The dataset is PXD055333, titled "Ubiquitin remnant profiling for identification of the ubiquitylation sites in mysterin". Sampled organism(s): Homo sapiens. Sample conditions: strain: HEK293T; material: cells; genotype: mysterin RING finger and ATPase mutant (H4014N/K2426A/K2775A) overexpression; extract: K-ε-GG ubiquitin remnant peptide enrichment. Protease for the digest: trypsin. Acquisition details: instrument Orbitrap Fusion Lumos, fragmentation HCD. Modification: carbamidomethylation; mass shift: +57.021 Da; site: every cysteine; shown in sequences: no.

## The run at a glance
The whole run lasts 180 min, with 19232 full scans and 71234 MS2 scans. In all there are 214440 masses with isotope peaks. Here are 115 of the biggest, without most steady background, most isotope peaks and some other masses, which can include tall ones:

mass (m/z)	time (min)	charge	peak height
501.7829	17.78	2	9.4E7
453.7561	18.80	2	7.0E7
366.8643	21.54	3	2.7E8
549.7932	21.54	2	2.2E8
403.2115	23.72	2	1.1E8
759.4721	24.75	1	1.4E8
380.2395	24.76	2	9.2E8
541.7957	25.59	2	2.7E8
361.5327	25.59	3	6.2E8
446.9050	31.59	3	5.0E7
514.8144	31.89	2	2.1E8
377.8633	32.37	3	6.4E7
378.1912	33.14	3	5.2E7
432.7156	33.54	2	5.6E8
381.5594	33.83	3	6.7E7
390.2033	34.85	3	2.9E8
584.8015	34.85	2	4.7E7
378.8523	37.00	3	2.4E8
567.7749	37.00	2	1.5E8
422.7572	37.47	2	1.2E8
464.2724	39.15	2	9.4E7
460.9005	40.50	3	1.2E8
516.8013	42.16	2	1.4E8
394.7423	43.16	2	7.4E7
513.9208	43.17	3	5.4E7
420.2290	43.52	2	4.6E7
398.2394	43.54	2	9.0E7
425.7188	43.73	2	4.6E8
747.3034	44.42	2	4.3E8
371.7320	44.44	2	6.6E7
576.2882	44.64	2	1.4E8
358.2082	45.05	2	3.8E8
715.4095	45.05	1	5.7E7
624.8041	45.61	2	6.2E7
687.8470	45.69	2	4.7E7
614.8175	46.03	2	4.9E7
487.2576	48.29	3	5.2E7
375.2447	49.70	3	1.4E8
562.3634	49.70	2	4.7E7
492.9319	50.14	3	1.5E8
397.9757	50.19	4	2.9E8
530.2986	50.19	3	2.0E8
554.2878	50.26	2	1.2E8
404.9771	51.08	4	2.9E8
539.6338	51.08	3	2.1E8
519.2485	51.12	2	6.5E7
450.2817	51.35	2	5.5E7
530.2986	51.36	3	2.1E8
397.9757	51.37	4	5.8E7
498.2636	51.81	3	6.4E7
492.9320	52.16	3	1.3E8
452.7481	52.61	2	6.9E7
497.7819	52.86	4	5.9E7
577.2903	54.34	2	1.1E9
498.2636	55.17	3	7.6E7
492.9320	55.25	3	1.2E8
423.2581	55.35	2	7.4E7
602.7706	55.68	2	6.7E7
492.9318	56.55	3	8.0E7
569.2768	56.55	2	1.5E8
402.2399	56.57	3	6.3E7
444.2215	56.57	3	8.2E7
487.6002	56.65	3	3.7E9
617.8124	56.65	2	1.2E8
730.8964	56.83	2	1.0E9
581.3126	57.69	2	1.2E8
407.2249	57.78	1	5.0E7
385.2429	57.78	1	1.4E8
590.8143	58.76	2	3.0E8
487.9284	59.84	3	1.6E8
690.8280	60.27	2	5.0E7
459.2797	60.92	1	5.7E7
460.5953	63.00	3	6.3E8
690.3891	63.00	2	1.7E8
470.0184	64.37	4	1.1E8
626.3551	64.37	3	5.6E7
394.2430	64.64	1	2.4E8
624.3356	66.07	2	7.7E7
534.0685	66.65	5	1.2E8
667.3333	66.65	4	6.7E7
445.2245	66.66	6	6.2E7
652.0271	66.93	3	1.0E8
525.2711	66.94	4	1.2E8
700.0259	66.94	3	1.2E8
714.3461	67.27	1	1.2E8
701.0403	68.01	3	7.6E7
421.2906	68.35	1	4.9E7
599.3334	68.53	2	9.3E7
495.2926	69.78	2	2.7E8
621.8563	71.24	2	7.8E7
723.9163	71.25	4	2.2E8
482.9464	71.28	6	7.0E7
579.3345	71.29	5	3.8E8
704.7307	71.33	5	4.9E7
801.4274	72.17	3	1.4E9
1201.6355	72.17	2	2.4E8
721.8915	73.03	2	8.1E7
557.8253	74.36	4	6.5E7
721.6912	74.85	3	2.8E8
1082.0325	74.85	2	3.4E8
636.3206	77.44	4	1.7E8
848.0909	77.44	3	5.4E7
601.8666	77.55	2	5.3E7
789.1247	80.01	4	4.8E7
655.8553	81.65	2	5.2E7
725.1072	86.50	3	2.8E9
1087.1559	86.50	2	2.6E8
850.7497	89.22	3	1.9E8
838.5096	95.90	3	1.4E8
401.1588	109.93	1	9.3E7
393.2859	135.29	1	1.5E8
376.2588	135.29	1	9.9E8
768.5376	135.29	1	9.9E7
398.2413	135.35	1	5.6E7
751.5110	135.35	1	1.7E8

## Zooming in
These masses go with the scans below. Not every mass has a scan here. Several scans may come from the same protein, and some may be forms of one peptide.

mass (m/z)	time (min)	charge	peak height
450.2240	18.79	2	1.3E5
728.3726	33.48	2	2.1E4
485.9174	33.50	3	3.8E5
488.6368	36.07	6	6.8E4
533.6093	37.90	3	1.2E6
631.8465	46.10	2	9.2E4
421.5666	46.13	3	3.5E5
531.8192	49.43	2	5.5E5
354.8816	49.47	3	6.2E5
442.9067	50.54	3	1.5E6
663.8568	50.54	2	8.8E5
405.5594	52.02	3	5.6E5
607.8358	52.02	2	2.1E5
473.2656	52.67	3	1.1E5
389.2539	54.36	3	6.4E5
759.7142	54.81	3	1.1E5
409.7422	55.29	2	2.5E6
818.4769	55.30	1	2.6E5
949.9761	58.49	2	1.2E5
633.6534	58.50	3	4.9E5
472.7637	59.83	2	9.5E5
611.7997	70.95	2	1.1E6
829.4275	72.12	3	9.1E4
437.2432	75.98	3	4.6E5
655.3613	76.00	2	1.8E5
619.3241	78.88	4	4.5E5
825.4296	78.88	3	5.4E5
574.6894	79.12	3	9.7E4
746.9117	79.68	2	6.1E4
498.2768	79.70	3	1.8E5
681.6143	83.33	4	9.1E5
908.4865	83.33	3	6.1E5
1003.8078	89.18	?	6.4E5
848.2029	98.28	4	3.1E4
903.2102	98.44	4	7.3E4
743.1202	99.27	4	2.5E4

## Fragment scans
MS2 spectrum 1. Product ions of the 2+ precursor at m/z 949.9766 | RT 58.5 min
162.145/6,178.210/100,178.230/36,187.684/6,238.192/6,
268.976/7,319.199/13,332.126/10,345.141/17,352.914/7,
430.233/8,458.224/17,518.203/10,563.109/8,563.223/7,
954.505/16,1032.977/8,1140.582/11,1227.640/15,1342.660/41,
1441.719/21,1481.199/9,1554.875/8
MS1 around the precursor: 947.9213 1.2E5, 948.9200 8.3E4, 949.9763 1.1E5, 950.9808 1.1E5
Candidate: TENLVDSSVTFK[GG]TTSR (high, 90%)
From: Vesicle-associated membrane protein 7 (VAMP7, P51809)
Peak annotations:
b3	345.14
a4	430.23
b4	458.22
y7	954.51
y9	1140.58
y10	1227.64
y11	1342.66
y12	1441.72

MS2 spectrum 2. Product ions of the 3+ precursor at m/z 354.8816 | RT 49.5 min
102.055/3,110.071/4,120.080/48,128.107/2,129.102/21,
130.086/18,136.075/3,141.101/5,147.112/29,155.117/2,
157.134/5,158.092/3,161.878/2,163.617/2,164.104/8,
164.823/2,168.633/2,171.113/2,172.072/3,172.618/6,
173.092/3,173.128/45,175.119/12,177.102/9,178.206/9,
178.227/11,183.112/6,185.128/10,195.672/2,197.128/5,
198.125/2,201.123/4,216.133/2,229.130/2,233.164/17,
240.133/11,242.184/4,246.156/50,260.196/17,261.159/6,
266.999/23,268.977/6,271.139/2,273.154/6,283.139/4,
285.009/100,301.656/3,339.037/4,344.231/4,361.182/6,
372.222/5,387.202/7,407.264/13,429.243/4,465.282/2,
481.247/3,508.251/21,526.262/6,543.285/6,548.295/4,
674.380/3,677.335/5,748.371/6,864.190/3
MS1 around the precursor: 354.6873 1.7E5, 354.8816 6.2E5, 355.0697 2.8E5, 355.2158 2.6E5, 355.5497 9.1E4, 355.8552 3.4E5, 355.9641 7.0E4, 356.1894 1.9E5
Candidate: KSGVGNIFIK (very high, 99%)
From: Polyadenylate-binding protein 1 (PABPC1, P11940) (or a close relative)
Peak annotations:
Imm-F	120.08
y1-18	129.10
y1-17	130.09
y1	147.11
b2-18	198.13
b2	216.13
y2-18	242.18
y2	260.20
int. VGN	271.14
b3	273.15
b4	372.22
y3	407.26
b5	429.24
b6-17	526.26
b6	543.29
y6-17	674.38

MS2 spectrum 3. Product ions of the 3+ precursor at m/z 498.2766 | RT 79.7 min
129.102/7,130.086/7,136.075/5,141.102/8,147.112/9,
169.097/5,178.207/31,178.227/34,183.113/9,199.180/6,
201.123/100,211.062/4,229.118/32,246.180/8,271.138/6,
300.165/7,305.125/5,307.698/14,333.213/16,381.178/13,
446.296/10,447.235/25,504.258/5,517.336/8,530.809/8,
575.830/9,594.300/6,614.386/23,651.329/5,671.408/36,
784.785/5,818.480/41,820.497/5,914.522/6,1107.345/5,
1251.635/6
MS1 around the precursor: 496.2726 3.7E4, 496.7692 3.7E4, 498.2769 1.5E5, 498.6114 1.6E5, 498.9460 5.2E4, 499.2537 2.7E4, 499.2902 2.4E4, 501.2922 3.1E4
Candidate: DLFGK[GG]FGPALSVK (very high, 99%)
From: Polyadenylate-binding protein 1 (PABPC1, P11940) (or a close relative)
Peak annotations:
y1-18	129.10
y1-17	130.09
int. PA-28	141.10
y1	147.11
int. PA	169.10
a2	201.12
b2	229.12
y2	246.18
int. GK[GG]	300.17
y6^2	307.70
y3	333.21
y4	446.30
int. FGK[GG]	447.24
int. GK[GG]FG	504.26
y5	517.34
y9^2	530.81
int. FGK[GG]F	594.30
y6	614.39
y7	671.41
y8	818.48

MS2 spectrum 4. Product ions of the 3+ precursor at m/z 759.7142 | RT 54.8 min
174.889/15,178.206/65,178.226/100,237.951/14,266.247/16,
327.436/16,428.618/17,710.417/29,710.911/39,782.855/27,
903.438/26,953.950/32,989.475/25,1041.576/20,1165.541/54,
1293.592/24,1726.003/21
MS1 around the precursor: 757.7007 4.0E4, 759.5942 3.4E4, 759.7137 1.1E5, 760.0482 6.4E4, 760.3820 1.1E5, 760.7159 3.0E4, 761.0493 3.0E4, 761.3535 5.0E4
Candidate: ISVATGALEAAQGSK[GG]SQCQTR (high, 90%)
From: Host cell factor 1 (HCFC1, P51610)
Peak annotations:
y13^2	782.86
y16^2	903.44
y17^2	953.95
y18^2	989.48
y9	1165.54
y10	1293.59

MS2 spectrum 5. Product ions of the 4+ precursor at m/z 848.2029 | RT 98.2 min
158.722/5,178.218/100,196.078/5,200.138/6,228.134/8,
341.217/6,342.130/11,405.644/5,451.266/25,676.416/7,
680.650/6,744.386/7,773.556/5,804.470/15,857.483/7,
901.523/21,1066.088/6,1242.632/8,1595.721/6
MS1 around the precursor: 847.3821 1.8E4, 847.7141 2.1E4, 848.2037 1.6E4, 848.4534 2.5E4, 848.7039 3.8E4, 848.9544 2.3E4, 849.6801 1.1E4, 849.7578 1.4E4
Candidate: NLILAGVK[GG]GLTMLDHEQVTPEDPGAQFLIR (low, 60%)
From: SUMO-activating enzyme subunit 1 (SAE1, Q9UBE0), if the peptide is right
Peak annotations:
a2	200.14
b2	228.13
b3	341.22
int. PED	342.13
y8^2	451.27
y5	676.42
y7	804.47
y8	901.52

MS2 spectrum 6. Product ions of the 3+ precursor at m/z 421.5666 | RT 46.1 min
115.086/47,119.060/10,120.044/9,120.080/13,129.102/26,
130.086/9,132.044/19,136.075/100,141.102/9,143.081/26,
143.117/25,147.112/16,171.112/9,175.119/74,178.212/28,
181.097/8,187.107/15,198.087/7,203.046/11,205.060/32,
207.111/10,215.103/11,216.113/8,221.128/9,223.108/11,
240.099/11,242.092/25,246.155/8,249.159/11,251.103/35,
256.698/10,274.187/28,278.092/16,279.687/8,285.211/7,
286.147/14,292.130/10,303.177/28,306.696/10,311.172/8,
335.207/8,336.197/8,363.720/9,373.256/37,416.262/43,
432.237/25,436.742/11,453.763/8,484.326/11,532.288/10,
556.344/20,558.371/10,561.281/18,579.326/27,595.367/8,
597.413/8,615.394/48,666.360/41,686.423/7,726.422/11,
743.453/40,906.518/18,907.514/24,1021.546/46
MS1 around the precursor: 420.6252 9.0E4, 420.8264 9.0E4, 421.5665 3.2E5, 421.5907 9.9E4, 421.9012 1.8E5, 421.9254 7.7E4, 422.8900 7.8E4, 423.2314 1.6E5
Candidate: AAVDYQK[GG]VVR (very high, 99%)
From: S-adenosylmethionine synthase isoform type-2 (MAT2A, P31153)
Peak annotations:
a2	115.09
Imm-Y	136.08
b2	143.08
y1	175.12
y2	274.19
y5-17^2	363.72
y3	373.26
y6^2	453.76
y4	615.39
y5-17	726.42
y5	743.45
y6	906.52
y7	1021.55

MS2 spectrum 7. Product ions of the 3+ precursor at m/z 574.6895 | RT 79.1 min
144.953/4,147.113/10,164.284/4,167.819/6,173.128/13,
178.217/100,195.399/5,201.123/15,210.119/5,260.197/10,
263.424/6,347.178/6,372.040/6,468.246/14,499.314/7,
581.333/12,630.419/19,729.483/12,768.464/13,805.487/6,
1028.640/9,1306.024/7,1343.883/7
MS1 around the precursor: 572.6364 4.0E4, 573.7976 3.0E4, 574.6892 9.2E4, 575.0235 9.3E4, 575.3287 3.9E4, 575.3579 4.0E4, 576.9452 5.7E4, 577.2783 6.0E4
Candidate: IPEQILGK[GG]VSIAVIK (very high, 99%)
From: Dual specificity mitogen-activated protein kinase kinase 1 (MAP2K1, Q02750)
Peak annotations:
y1	147.11
y2	260.20
b4	468.25
b5	581.33
y6	630.42
y7	729.48
y9	1028.64

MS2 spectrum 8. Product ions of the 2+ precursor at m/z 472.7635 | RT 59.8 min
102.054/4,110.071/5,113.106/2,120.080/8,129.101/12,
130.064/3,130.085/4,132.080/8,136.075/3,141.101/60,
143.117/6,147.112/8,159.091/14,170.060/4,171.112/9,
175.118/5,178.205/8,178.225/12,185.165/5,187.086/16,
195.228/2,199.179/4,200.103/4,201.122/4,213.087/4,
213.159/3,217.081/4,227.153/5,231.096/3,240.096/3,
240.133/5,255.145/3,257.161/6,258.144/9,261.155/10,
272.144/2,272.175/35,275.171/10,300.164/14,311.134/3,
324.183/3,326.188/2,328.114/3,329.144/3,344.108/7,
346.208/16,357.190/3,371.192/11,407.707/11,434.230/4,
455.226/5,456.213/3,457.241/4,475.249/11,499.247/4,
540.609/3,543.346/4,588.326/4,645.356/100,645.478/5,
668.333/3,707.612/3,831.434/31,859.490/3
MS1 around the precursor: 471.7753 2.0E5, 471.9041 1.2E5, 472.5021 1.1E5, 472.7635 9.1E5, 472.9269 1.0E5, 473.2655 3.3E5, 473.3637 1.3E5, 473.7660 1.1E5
Candidate: LWGLEAQK (very high, 99%)
From: SUMO-activating enzyme subunit 1 (SAE1, Q9UBE0)
Peak annotations:
Imm-E	102.05
y1-18	129.10
y1-17	130.09
int. GL-28	143.12
y1	147.11
Imm-W	159.09
int. GL	171.11
int. AQ	200.10
y2-18	257.16
y2-17	258.14
a2	272.18
y2	275.17
int. EAQ-18	311.13
int. EAQ	329.14
y3	346.21
b3	357.19
int. GLEA	371.19
y7-17^2	407.71
y4-18	457.24
y4	475.25
y5	588.33
y6	645.36
y7	831.43

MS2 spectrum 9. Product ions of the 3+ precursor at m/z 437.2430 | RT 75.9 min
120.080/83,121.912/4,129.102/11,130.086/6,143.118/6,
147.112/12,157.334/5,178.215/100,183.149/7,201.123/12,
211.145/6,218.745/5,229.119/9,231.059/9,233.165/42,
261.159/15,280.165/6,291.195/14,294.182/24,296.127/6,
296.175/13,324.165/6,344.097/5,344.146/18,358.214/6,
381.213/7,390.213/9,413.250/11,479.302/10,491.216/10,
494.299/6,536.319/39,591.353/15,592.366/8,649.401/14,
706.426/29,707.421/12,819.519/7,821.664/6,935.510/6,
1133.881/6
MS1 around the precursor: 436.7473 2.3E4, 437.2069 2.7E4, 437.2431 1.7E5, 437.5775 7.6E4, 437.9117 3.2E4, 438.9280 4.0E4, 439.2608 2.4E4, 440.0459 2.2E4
Candidate: FLDDLGLK[GG]FK (very high, 99%)
From: Desmoglein-2 (DSG2, Q14126)
Peak annotations:
Imm-F	120.08
y1-18	129.10
y1-17	130.09
y1	147.11
int. LD-28	201.12
int. LD	229.12
int. DD	231.06
a2	233.17
b2	261.16
y2	294.18
int. LDD	344.15
int. K[GG]F	390.21
int. GLK[GG]	413.25
b4	491.22
y3	536.32
y4	649.40
y5	706.43
y6	819.52

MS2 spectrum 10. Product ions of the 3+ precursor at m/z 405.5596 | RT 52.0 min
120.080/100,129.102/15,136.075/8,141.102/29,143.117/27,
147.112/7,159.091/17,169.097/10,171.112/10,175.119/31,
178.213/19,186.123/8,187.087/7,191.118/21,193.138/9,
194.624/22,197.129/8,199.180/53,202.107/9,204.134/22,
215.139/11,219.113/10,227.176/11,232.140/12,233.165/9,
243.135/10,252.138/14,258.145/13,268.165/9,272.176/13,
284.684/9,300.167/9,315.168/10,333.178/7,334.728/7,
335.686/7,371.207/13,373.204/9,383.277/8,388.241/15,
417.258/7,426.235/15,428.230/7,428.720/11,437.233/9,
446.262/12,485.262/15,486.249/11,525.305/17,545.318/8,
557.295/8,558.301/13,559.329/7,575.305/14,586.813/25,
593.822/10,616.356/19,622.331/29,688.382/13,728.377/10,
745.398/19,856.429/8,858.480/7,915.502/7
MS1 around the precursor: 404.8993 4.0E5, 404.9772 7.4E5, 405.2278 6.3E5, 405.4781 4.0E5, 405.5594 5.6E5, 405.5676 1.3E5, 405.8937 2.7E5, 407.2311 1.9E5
Against scan 8, this peptide measures about 270.14 Da heavier. Moved by the same mass: that scan's y1 to 417.26 (y2 here), y2 to 545.32 (y3 here), y3 to 616.36 (y4 here), y4 to 745.40 (y5 here), y5 to 858.48 (y6 here).
Candidate: LWGLEAQK[GG]R (very high, 99%)
From: SUMO-activating enzyme subunit 1 (SAE1, Q9UBE0)
Peak annotations:
Imm-W	159.09
y1	175.12
a2	272.18
b2	300.17
y5^2	373.20
y2	417.26
y3	545.32
y4	616.36
y5-17	728.38
y5	745.40
y6	858.48
y7	915.50

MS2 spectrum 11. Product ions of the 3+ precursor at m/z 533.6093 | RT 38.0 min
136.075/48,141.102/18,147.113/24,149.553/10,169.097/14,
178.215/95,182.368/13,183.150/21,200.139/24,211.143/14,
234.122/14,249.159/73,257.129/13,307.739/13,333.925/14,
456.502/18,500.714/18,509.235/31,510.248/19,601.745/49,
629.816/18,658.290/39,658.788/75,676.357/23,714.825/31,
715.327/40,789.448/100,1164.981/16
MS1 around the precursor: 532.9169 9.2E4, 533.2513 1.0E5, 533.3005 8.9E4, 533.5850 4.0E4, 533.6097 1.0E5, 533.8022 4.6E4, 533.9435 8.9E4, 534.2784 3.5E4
Candidate: unassigned

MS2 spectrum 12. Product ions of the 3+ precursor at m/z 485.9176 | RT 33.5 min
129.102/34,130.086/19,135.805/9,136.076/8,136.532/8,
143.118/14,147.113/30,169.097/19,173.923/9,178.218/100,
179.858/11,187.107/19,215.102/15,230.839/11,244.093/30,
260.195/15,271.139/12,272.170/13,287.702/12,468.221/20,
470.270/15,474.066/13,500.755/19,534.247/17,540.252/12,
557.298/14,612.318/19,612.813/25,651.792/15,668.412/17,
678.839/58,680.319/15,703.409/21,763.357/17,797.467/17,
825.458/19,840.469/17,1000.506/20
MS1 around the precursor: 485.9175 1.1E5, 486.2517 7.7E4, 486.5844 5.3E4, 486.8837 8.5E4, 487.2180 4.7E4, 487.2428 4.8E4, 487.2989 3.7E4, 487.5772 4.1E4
Candidate: VDQICHK[GG]NSIK (very high, 99%)
From: SUMO-activating enzyme subunit 1 (SAE1, Q9UBE0)
Peak annotations:
y1-18	129.10
y1-17	130.09
y1	147.11
a2	187.11
b2	215.10
y2	260.20
y7^2	500.76
y8^2	557.30
y9-18^2	612.32
y9-17^2	612.81
y10^2	678.84
y5	703.41
y6	840.47
y7	1000.51

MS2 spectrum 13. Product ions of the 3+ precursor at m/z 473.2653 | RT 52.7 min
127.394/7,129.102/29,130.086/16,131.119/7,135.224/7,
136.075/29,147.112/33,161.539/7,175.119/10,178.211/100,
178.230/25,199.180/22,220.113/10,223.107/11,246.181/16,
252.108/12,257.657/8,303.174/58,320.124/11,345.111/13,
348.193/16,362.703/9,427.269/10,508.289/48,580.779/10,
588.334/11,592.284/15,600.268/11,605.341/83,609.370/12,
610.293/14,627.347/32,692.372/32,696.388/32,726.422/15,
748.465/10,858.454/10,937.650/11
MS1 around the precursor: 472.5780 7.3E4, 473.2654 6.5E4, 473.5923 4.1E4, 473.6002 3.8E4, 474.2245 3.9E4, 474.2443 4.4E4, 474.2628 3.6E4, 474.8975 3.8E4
Candidate: K[GG]AIEAVSPGLYR (very high, 99%)
From: Copper-transporting ATPase 1 (ATP7A, Q04656)
Peak annotations:
Imm-Y	136.08
y1	175.12
y5^2	303.17
b3	427.27
y4	508.29
y11^2	588.33
y5	605.34
b5	627.35
y6	692.37
b6	726.42

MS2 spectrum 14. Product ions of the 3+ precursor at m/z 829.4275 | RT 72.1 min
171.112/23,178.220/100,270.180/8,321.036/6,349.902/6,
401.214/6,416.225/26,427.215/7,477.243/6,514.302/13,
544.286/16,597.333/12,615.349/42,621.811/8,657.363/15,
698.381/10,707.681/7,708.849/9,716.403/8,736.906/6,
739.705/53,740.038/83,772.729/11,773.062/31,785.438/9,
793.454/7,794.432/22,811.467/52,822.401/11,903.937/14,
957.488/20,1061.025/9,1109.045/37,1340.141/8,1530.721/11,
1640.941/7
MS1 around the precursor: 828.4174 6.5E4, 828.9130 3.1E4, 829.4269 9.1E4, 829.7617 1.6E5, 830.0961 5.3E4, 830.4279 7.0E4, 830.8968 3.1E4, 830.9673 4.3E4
Candidate: AVVPAK[GG]YLDEDTIYHLQPSGR (very high, 99%)
From: S-adenosylmethionine synthase isoform type-2 (MAT2A, P31153)
Peak annotations:
b2	171.11
b3	270.18
y4	416.23
int. AK[GG]Y	477.24
y5	544.29
y6	657.36
b12^2	708.85
y18^3	739.71
y18^3 isotope	740.04
y19^3	772.73
y7	794.43
y14^2	822.40
y15^2	903.94
y8	957.49
y18^2	1109.05
y13	1530.72

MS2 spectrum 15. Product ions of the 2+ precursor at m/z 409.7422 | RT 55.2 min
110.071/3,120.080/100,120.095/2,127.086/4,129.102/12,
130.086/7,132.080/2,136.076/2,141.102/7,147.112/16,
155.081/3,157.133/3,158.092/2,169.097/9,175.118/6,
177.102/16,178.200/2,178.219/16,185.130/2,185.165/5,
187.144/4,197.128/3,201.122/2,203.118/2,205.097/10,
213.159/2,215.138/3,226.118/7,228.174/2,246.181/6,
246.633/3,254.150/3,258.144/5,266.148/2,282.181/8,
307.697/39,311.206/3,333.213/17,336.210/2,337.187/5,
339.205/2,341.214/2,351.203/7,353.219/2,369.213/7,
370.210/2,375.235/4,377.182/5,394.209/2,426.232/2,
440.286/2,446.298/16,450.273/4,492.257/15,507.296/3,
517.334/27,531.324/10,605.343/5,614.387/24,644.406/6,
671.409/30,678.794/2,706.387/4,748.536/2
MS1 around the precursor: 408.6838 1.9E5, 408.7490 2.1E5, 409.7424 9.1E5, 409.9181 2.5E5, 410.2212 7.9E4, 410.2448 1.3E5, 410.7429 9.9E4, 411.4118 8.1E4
Against scan 3, this peptide measures about 674.34 Da lighter. Shared peaks include that scan's y1, y2, y3, y4, y5, y6, y6^2 and y7.
Candidate: FGPALSVK (very high, 98%)
From: Polyadenylate-binding protein 1 (PABPC1, P11940) (or a close relative)
Peak annotations:
Imm-F	120.08
int. GP-28	127.09
y1-18	129.10
y1-17	130.09
int. PA-28	141.10
y1	147.11
int. GP	155.08
int. AL-28	157.13
int. PA	169.10
a2	177.10
int. AL	185.13
int. LS	201.12
b2	205.10
y4-17^2	215.14
int. GPA	226.12
y2	246.18
int. PAL	282.18
y6^2	307.70
y3	333.21
y7^2	336.21
int. GPAL	339.21
int. PALS	369.21
y4	446.30
y5	517.33
y6	614.39
y7	671.41

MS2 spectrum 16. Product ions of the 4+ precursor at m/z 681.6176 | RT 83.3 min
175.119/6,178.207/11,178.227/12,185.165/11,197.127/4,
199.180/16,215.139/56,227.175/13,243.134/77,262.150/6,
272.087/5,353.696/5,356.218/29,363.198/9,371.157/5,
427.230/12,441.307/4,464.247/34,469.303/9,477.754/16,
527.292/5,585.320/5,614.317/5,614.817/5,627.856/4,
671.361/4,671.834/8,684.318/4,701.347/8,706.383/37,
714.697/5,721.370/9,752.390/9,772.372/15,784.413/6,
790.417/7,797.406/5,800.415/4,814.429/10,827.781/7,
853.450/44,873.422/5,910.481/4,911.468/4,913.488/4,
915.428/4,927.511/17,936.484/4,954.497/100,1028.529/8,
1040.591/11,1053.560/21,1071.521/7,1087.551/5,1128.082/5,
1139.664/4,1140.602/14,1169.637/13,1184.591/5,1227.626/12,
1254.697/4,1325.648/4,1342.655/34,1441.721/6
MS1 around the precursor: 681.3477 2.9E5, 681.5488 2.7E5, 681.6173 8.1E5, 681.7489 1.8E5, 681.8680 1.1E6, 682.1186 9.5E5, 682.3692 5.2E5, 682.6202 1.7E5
Relative to scan 1, the neutral mass is about 824.50 Da heavier. Shared peaks include scan 1's y7, y9, y10, y11 and y12. Shifted by that mass: that scan's b3 to 1169.64 (b10 here).
Candidate: LELLIDKTENLVDSSVTFK[GG]TTSR (very high, 99%)
From: Vesicle-associated membrane protein 7 (VAMP7, P51809)
Peak annotations:
y1	175.12
int. LL-28	199.18
a2	215.14
int. LL	227.18
b2	243.13
y2	262.15
y5^2	353.70
b3	356.22
y3	363.20
y6^2	427.23
a4	441.31
y4	464.25
b4	469.30
y7^2	477.75
y8^2	527.29
b10^2	585.32
y10^2	614.32
y10^2 isotope	614.82
y11^2	671.83
y5	706.38
y18^3	714.70
y12^2	721.37
y19^3	752.39
y21^3	827.78
y6	853.45
y7-18	936.48
y7	954.50
y8	1053.56
y18^2	1071.52
y19^2	1128.08
y9	1140.60
b10	1169.64
y10	1227.63
y11-17	1325.65
y11	1342.66
y12	1441.72

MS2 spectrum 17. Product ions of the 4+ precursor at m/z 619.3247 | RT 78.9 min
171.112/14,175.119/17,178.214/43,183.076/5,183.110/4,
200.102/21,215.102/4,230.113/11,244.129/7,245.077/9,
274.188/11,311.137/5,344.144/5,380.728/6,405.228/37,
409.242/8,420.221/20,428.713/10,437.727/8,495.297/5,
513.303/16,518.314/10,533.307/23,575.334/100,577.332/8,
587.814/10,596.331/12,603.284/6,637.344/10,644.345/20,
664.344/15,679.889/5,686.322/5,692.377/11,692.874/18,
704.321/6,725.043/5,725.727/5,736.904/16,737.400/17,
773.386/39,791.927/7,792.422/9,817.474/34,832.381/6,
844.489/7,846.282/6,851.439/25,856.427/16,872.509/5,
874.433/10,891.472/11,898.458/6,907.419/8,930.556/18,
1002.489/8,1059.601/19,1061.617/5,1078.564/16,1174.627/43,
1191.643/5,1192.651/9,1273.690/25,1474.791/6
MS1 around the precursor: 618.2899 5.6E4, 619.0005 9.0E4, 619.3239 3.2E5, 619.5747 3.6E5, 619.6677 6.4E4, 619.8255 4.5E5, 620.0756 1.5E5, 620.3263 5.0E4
Candidate: GLDKVMETQAQVDELK[GG]GIMVR (very high, 99%)
From: Vesicle-associated membrane protein 7 (VAMP7, P51809)
Peak annotations:
b2	171.11
y1	175.12
int. QA	200.10
int. VD	215.10
int. TQ	230.11
int. DK	244.13
int. DE	245.08
y2	274.19
int. VDE	344.14
y3	405.23
y6^2	409.24
b8-18^2	428.71
b8^2	437.73
b5-18	495.30
b5	513.30
y4	518.31
y5	575.33
y9^2	587.81
y10^2	637.34
b6	644.35
y11-18^2	692.38
y11-17^2	692.87
y12^2	736.90
y12^2 isotope	737.40
b7	773.39
y13-18^2	791.93
y13-17^2	792.42
y6	817.47
y14^2	851.44
b8-18	856.43
b8	874.43
y7	930.56
b9	1002.49
y8	1059.60
y9	1174.63
y10	1273.69

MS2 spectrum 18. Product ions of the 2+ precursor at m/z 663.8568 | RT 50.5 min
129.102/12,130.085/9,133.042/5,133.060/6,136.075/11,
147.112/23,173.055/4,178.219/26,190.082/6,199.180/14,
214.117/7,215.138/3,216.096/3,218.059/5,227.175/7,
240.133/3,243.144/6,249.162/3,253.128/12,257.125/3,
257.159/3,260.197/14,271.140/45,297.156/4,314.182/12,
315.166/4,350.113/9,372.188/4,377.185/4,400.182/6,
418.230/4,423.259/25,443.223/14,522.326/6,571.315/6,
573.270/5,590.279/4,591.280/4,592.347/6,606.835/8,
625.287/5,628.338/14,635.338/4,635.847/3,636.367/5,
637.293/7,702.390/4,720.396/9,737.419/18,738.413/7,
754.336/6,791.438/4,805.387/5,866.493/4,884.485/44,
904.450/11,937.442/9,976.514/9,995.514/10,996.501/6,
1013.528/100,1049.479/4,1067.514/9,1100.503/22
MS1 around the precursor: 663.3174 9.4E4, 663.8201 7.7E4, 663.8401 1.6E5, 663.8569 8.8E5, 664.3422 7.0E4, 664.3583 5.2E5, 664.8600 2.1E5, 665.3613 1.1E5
Candidate: AK[GG]EFTNVYIK (very high, 99%)
From: Polyadenylate-binding protein 1 (PABPC1, P11940) (or a close relative)
Peak annotations:
y1-18	129.10
y1-17	130.09
Imm-Y	136.08
y1	147.11
int. NV	214.12
int. TN	216.10
y2	260.20
b2-17	297.16
b2	314.18
int. TNV	315.17
int. K[GG]E	372.19
y3	423.26
b3	443.22
y4	522.33
b4-17	573.27
y9^2	628.34
y5	636.37
y6-17	720.40
y6	737.42
b6	805.39
y7	884.49
b7	904.45
y8-18	995.51
y8-17	996.50
y8	1013.53
b8	1067.51

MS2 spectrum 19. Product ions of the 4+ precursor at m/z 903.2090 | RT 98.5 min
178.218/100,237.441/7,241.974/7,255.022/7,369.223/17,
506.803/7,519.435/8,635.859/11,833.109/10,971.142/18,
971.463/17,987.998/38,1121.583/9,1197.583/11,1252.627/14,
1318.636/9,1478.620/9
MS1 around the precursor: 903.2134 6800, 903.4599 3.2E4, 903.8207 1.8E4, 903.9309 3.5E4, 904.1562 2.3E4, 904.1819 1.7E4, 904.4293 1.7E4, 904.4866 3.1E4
Candidate: unknown

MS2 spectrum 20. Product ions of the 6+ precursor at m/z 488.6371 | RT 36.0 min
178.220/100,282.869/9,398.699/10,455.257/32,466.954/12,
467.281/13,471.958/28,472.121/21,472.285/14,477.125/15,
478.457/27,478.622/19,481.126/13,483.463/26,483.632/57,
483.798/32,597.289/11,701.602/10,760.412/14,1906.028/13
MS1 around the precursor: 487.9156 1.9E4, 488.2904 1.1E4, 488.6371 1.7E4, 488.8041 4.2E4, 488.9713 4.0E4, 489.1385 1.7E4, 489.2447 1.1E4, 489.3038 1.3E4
Candidate: no reliable match

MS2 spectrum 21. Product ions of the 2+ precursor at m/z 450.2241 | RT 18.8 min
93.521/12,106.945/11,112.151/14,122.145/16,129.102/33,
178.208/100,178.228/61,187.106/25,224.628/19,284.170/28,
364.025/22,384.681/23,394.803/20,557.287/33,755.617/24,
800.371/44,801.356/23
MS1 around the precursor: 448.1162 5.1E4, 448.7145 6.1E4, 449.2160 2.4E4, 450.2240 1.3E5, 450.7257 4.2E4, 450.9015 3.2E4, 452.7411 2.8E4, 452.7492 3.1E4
Candidate: VDQICHK (high, 95%)
From: SUMO-activating enzyme subunit 1 (SAE1, Q9UBE0)
Peak annotations:
y1-18	129.10
a2	187.11
y2	284.17
y4	557.29
y6	800.37

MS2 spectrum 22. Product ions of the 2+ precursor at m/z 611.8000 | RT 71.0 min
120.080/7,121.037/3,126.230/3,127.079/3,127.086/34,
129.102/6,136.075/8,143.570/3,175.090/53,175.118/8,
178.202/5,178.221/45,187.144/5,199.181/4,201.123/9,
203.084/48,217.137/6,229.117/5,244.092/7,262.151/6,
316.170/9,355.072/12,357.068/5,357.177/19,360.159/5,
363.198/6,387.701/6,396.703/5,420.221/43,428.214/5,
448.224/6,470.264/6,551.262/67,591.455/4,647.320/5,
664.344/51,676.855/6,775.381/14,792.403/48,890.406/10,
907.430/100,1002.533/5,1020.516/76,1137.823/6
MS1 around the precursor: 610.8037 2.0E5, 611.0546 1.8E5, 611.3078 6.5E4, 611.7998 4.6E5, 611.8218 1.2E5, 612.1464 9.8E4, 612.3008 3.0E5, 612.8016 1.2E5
Candidate: AMLDQLMGTSR (very high, 99%)
From: Putative RNA-binding protein Luc7-like 2 (LUC7L2, Q9Y383)
Peak annotations:
a2	175.09
y1	175.12
int. LD-28	201.12
b2	203.08
int. LD	229.12
int. DQ	244.09
y2	262.15
b3	316.17
int. LDQ	357.18
int. MLD	360.16
y3	363.20
y7-18^2	387.70
y7^2	396.70
y4	420.22
int. LDQL	470.26
y5	551.26
y6-17	647.32
y6	664.34
y7-17	775.38
y7	792.40
y8-17	890.41
y8	907.43
y9	1020.52

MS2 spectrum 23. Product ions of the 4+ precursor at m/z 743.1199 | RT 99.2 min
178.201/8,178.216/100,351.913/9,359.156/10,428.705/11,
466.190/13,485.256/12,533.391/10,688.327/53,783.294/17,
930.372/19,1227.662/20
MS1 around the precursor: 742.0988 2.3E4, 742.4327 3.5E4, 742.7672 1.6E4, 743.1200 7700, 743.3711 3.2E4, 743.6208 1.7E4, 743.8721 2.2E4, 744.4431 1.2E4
Candidate: HAWCGGNFLEVTEQILAK[GG]IPSENNK (low, 60%)
From: Vesicle-associated membrane protein 7 (VAMP7, P51809), if the peptide is right
Peak annotations:
int. TEQ	359.16
y6	688.33
b7	783.29
b8	930.37
y10	1227.66

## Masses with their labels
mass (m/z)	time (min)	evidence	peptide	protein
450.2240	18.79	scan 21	VDQICHK	SAE1
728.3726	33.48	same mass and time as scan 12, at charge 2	VDQICHK[GG]NSIK	SAE1
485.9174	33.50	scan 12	VDQICHK[GG]NSIK	SAE1
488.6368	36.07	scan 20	unknown	-
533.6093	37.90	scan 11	unknown	-
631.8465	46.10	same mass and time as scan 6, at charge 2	AAVDYQK[GG]VVR	MAT2A
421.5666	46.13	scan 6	AAVDYQK[GG]VVR	MAT2A
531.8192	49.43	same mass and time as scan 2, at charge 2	KSGVGNIFIK	PABPC1 (or a close relative)
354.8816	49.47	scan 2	KSGVGNIFIK	PABPC1 (or a close relative)
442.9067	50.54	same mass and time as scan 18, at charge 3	AK[GG]EFTNVYIK	PABPC1 (or a close relative)
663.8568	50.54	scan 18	AK[GG]EFTNVYIK	PABPC1 (or a close relative)
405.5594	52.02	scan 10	LWGLEAQK[GG]R	SAE1
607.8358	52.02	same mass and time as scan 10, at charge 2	LWGLEAQK[GG]R	SAE1
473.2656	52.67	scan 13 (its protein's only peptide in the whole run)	K[GG]AIEAVSPGLYR	ATP7A (rests on one peptide)
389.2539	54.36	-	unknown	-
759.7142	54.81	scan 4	ISVATGALEAAQGSK[GG]SQCQTR	HCFC1
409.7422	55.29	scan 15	FGPALSVK	PABPC1 (or a close relative)
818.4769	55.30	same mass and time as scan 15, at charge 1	FGPALSVK	PABPC1 (or a close relative)
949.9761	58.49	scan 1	TENLVDSSVTFK[GG]TTSR	VAMP7
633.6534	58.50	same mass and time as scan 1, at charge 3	TENLVDSSVTFK[GG]TTSR	VAMP7
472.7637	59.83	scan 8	LWGLEAQK	SAE1
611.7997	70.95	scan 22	AMLDQLMGTSR	LUC7L2
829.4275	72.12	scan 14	AVVPAK[GG]YLDEDTIYHLQPSGR	MAT2A
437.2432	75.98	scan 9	FLDDLGLK[GG]FK	DSG2
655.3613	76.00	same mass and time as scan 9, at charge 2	FLDDLGLK[GG]FK	DSG2
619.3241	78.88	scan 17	GLDKVMETQAQVDELK[GG]GIMVR	VAMP7
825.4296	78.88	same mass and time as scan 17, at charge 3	GLDKVMETQAQVDELK[GG]GIMVR	VAMP7
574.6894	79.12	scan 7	IPEQILGK[GG]VSIAVIK	MAP2K1
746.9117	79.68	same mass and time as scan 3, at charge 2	DLFGK[GG]FGPALSVK	PABPC1 (or a close relative)
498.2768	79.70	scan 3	DLFGK[GG]FGPALSVK	PABPC1 (or a close relative)
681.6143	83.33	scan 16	LELLIDKTENLVDSSVTFK[GG]TTSR	VAMP7
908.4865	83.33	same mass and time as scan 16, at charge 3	LELLIDKTENLVDSSVTFK[GG]TTSR	VAMP7
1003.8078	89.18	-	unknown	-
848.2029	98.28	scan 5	NLILAGVK[GG]GLTMLDHEQVTPEDPGAQFLIR (uncertain)	SAE1, if the peptide is right
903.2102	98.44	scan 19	unknown	-
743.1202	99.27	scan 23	HAWCGGNFLEVTEQILAK[GG]IPSENNK (uncertain)	VAMP7, if the peptide is right

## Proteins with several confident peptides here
- Scans 1, 16 and 17: 3 peptides of Vesicle-associated membrane protein 7 (VAMP7, P51809). These scans cover residues 122-142 and 154-176 of its 220 residues. Scan 23 may belong here too.
- Scans 2, 3, 15 and 18: 4 peptides of Polyadenylate-binding protein 1 (PABPC1, P11940). These scans cover residues 95-104, 187-196 and 209-221 of its 636 residues. Each could also come from a close relative.
- Scans 6 and 14: 2 peptides of S-adenosylmethionine synthase isoform type-2 (MAT2A, P31153). These scans cover residues 75-84 and 229-249 of its 395 residues.
- Scans 8, 10, 12 and 21: 4 peptides of SUMO-activating enzyme subunit 1 (SAE1, Q9UBE0). These scans cover residues 25-33 and 142-152 of its 346 residues. Scan 5 may belong here too.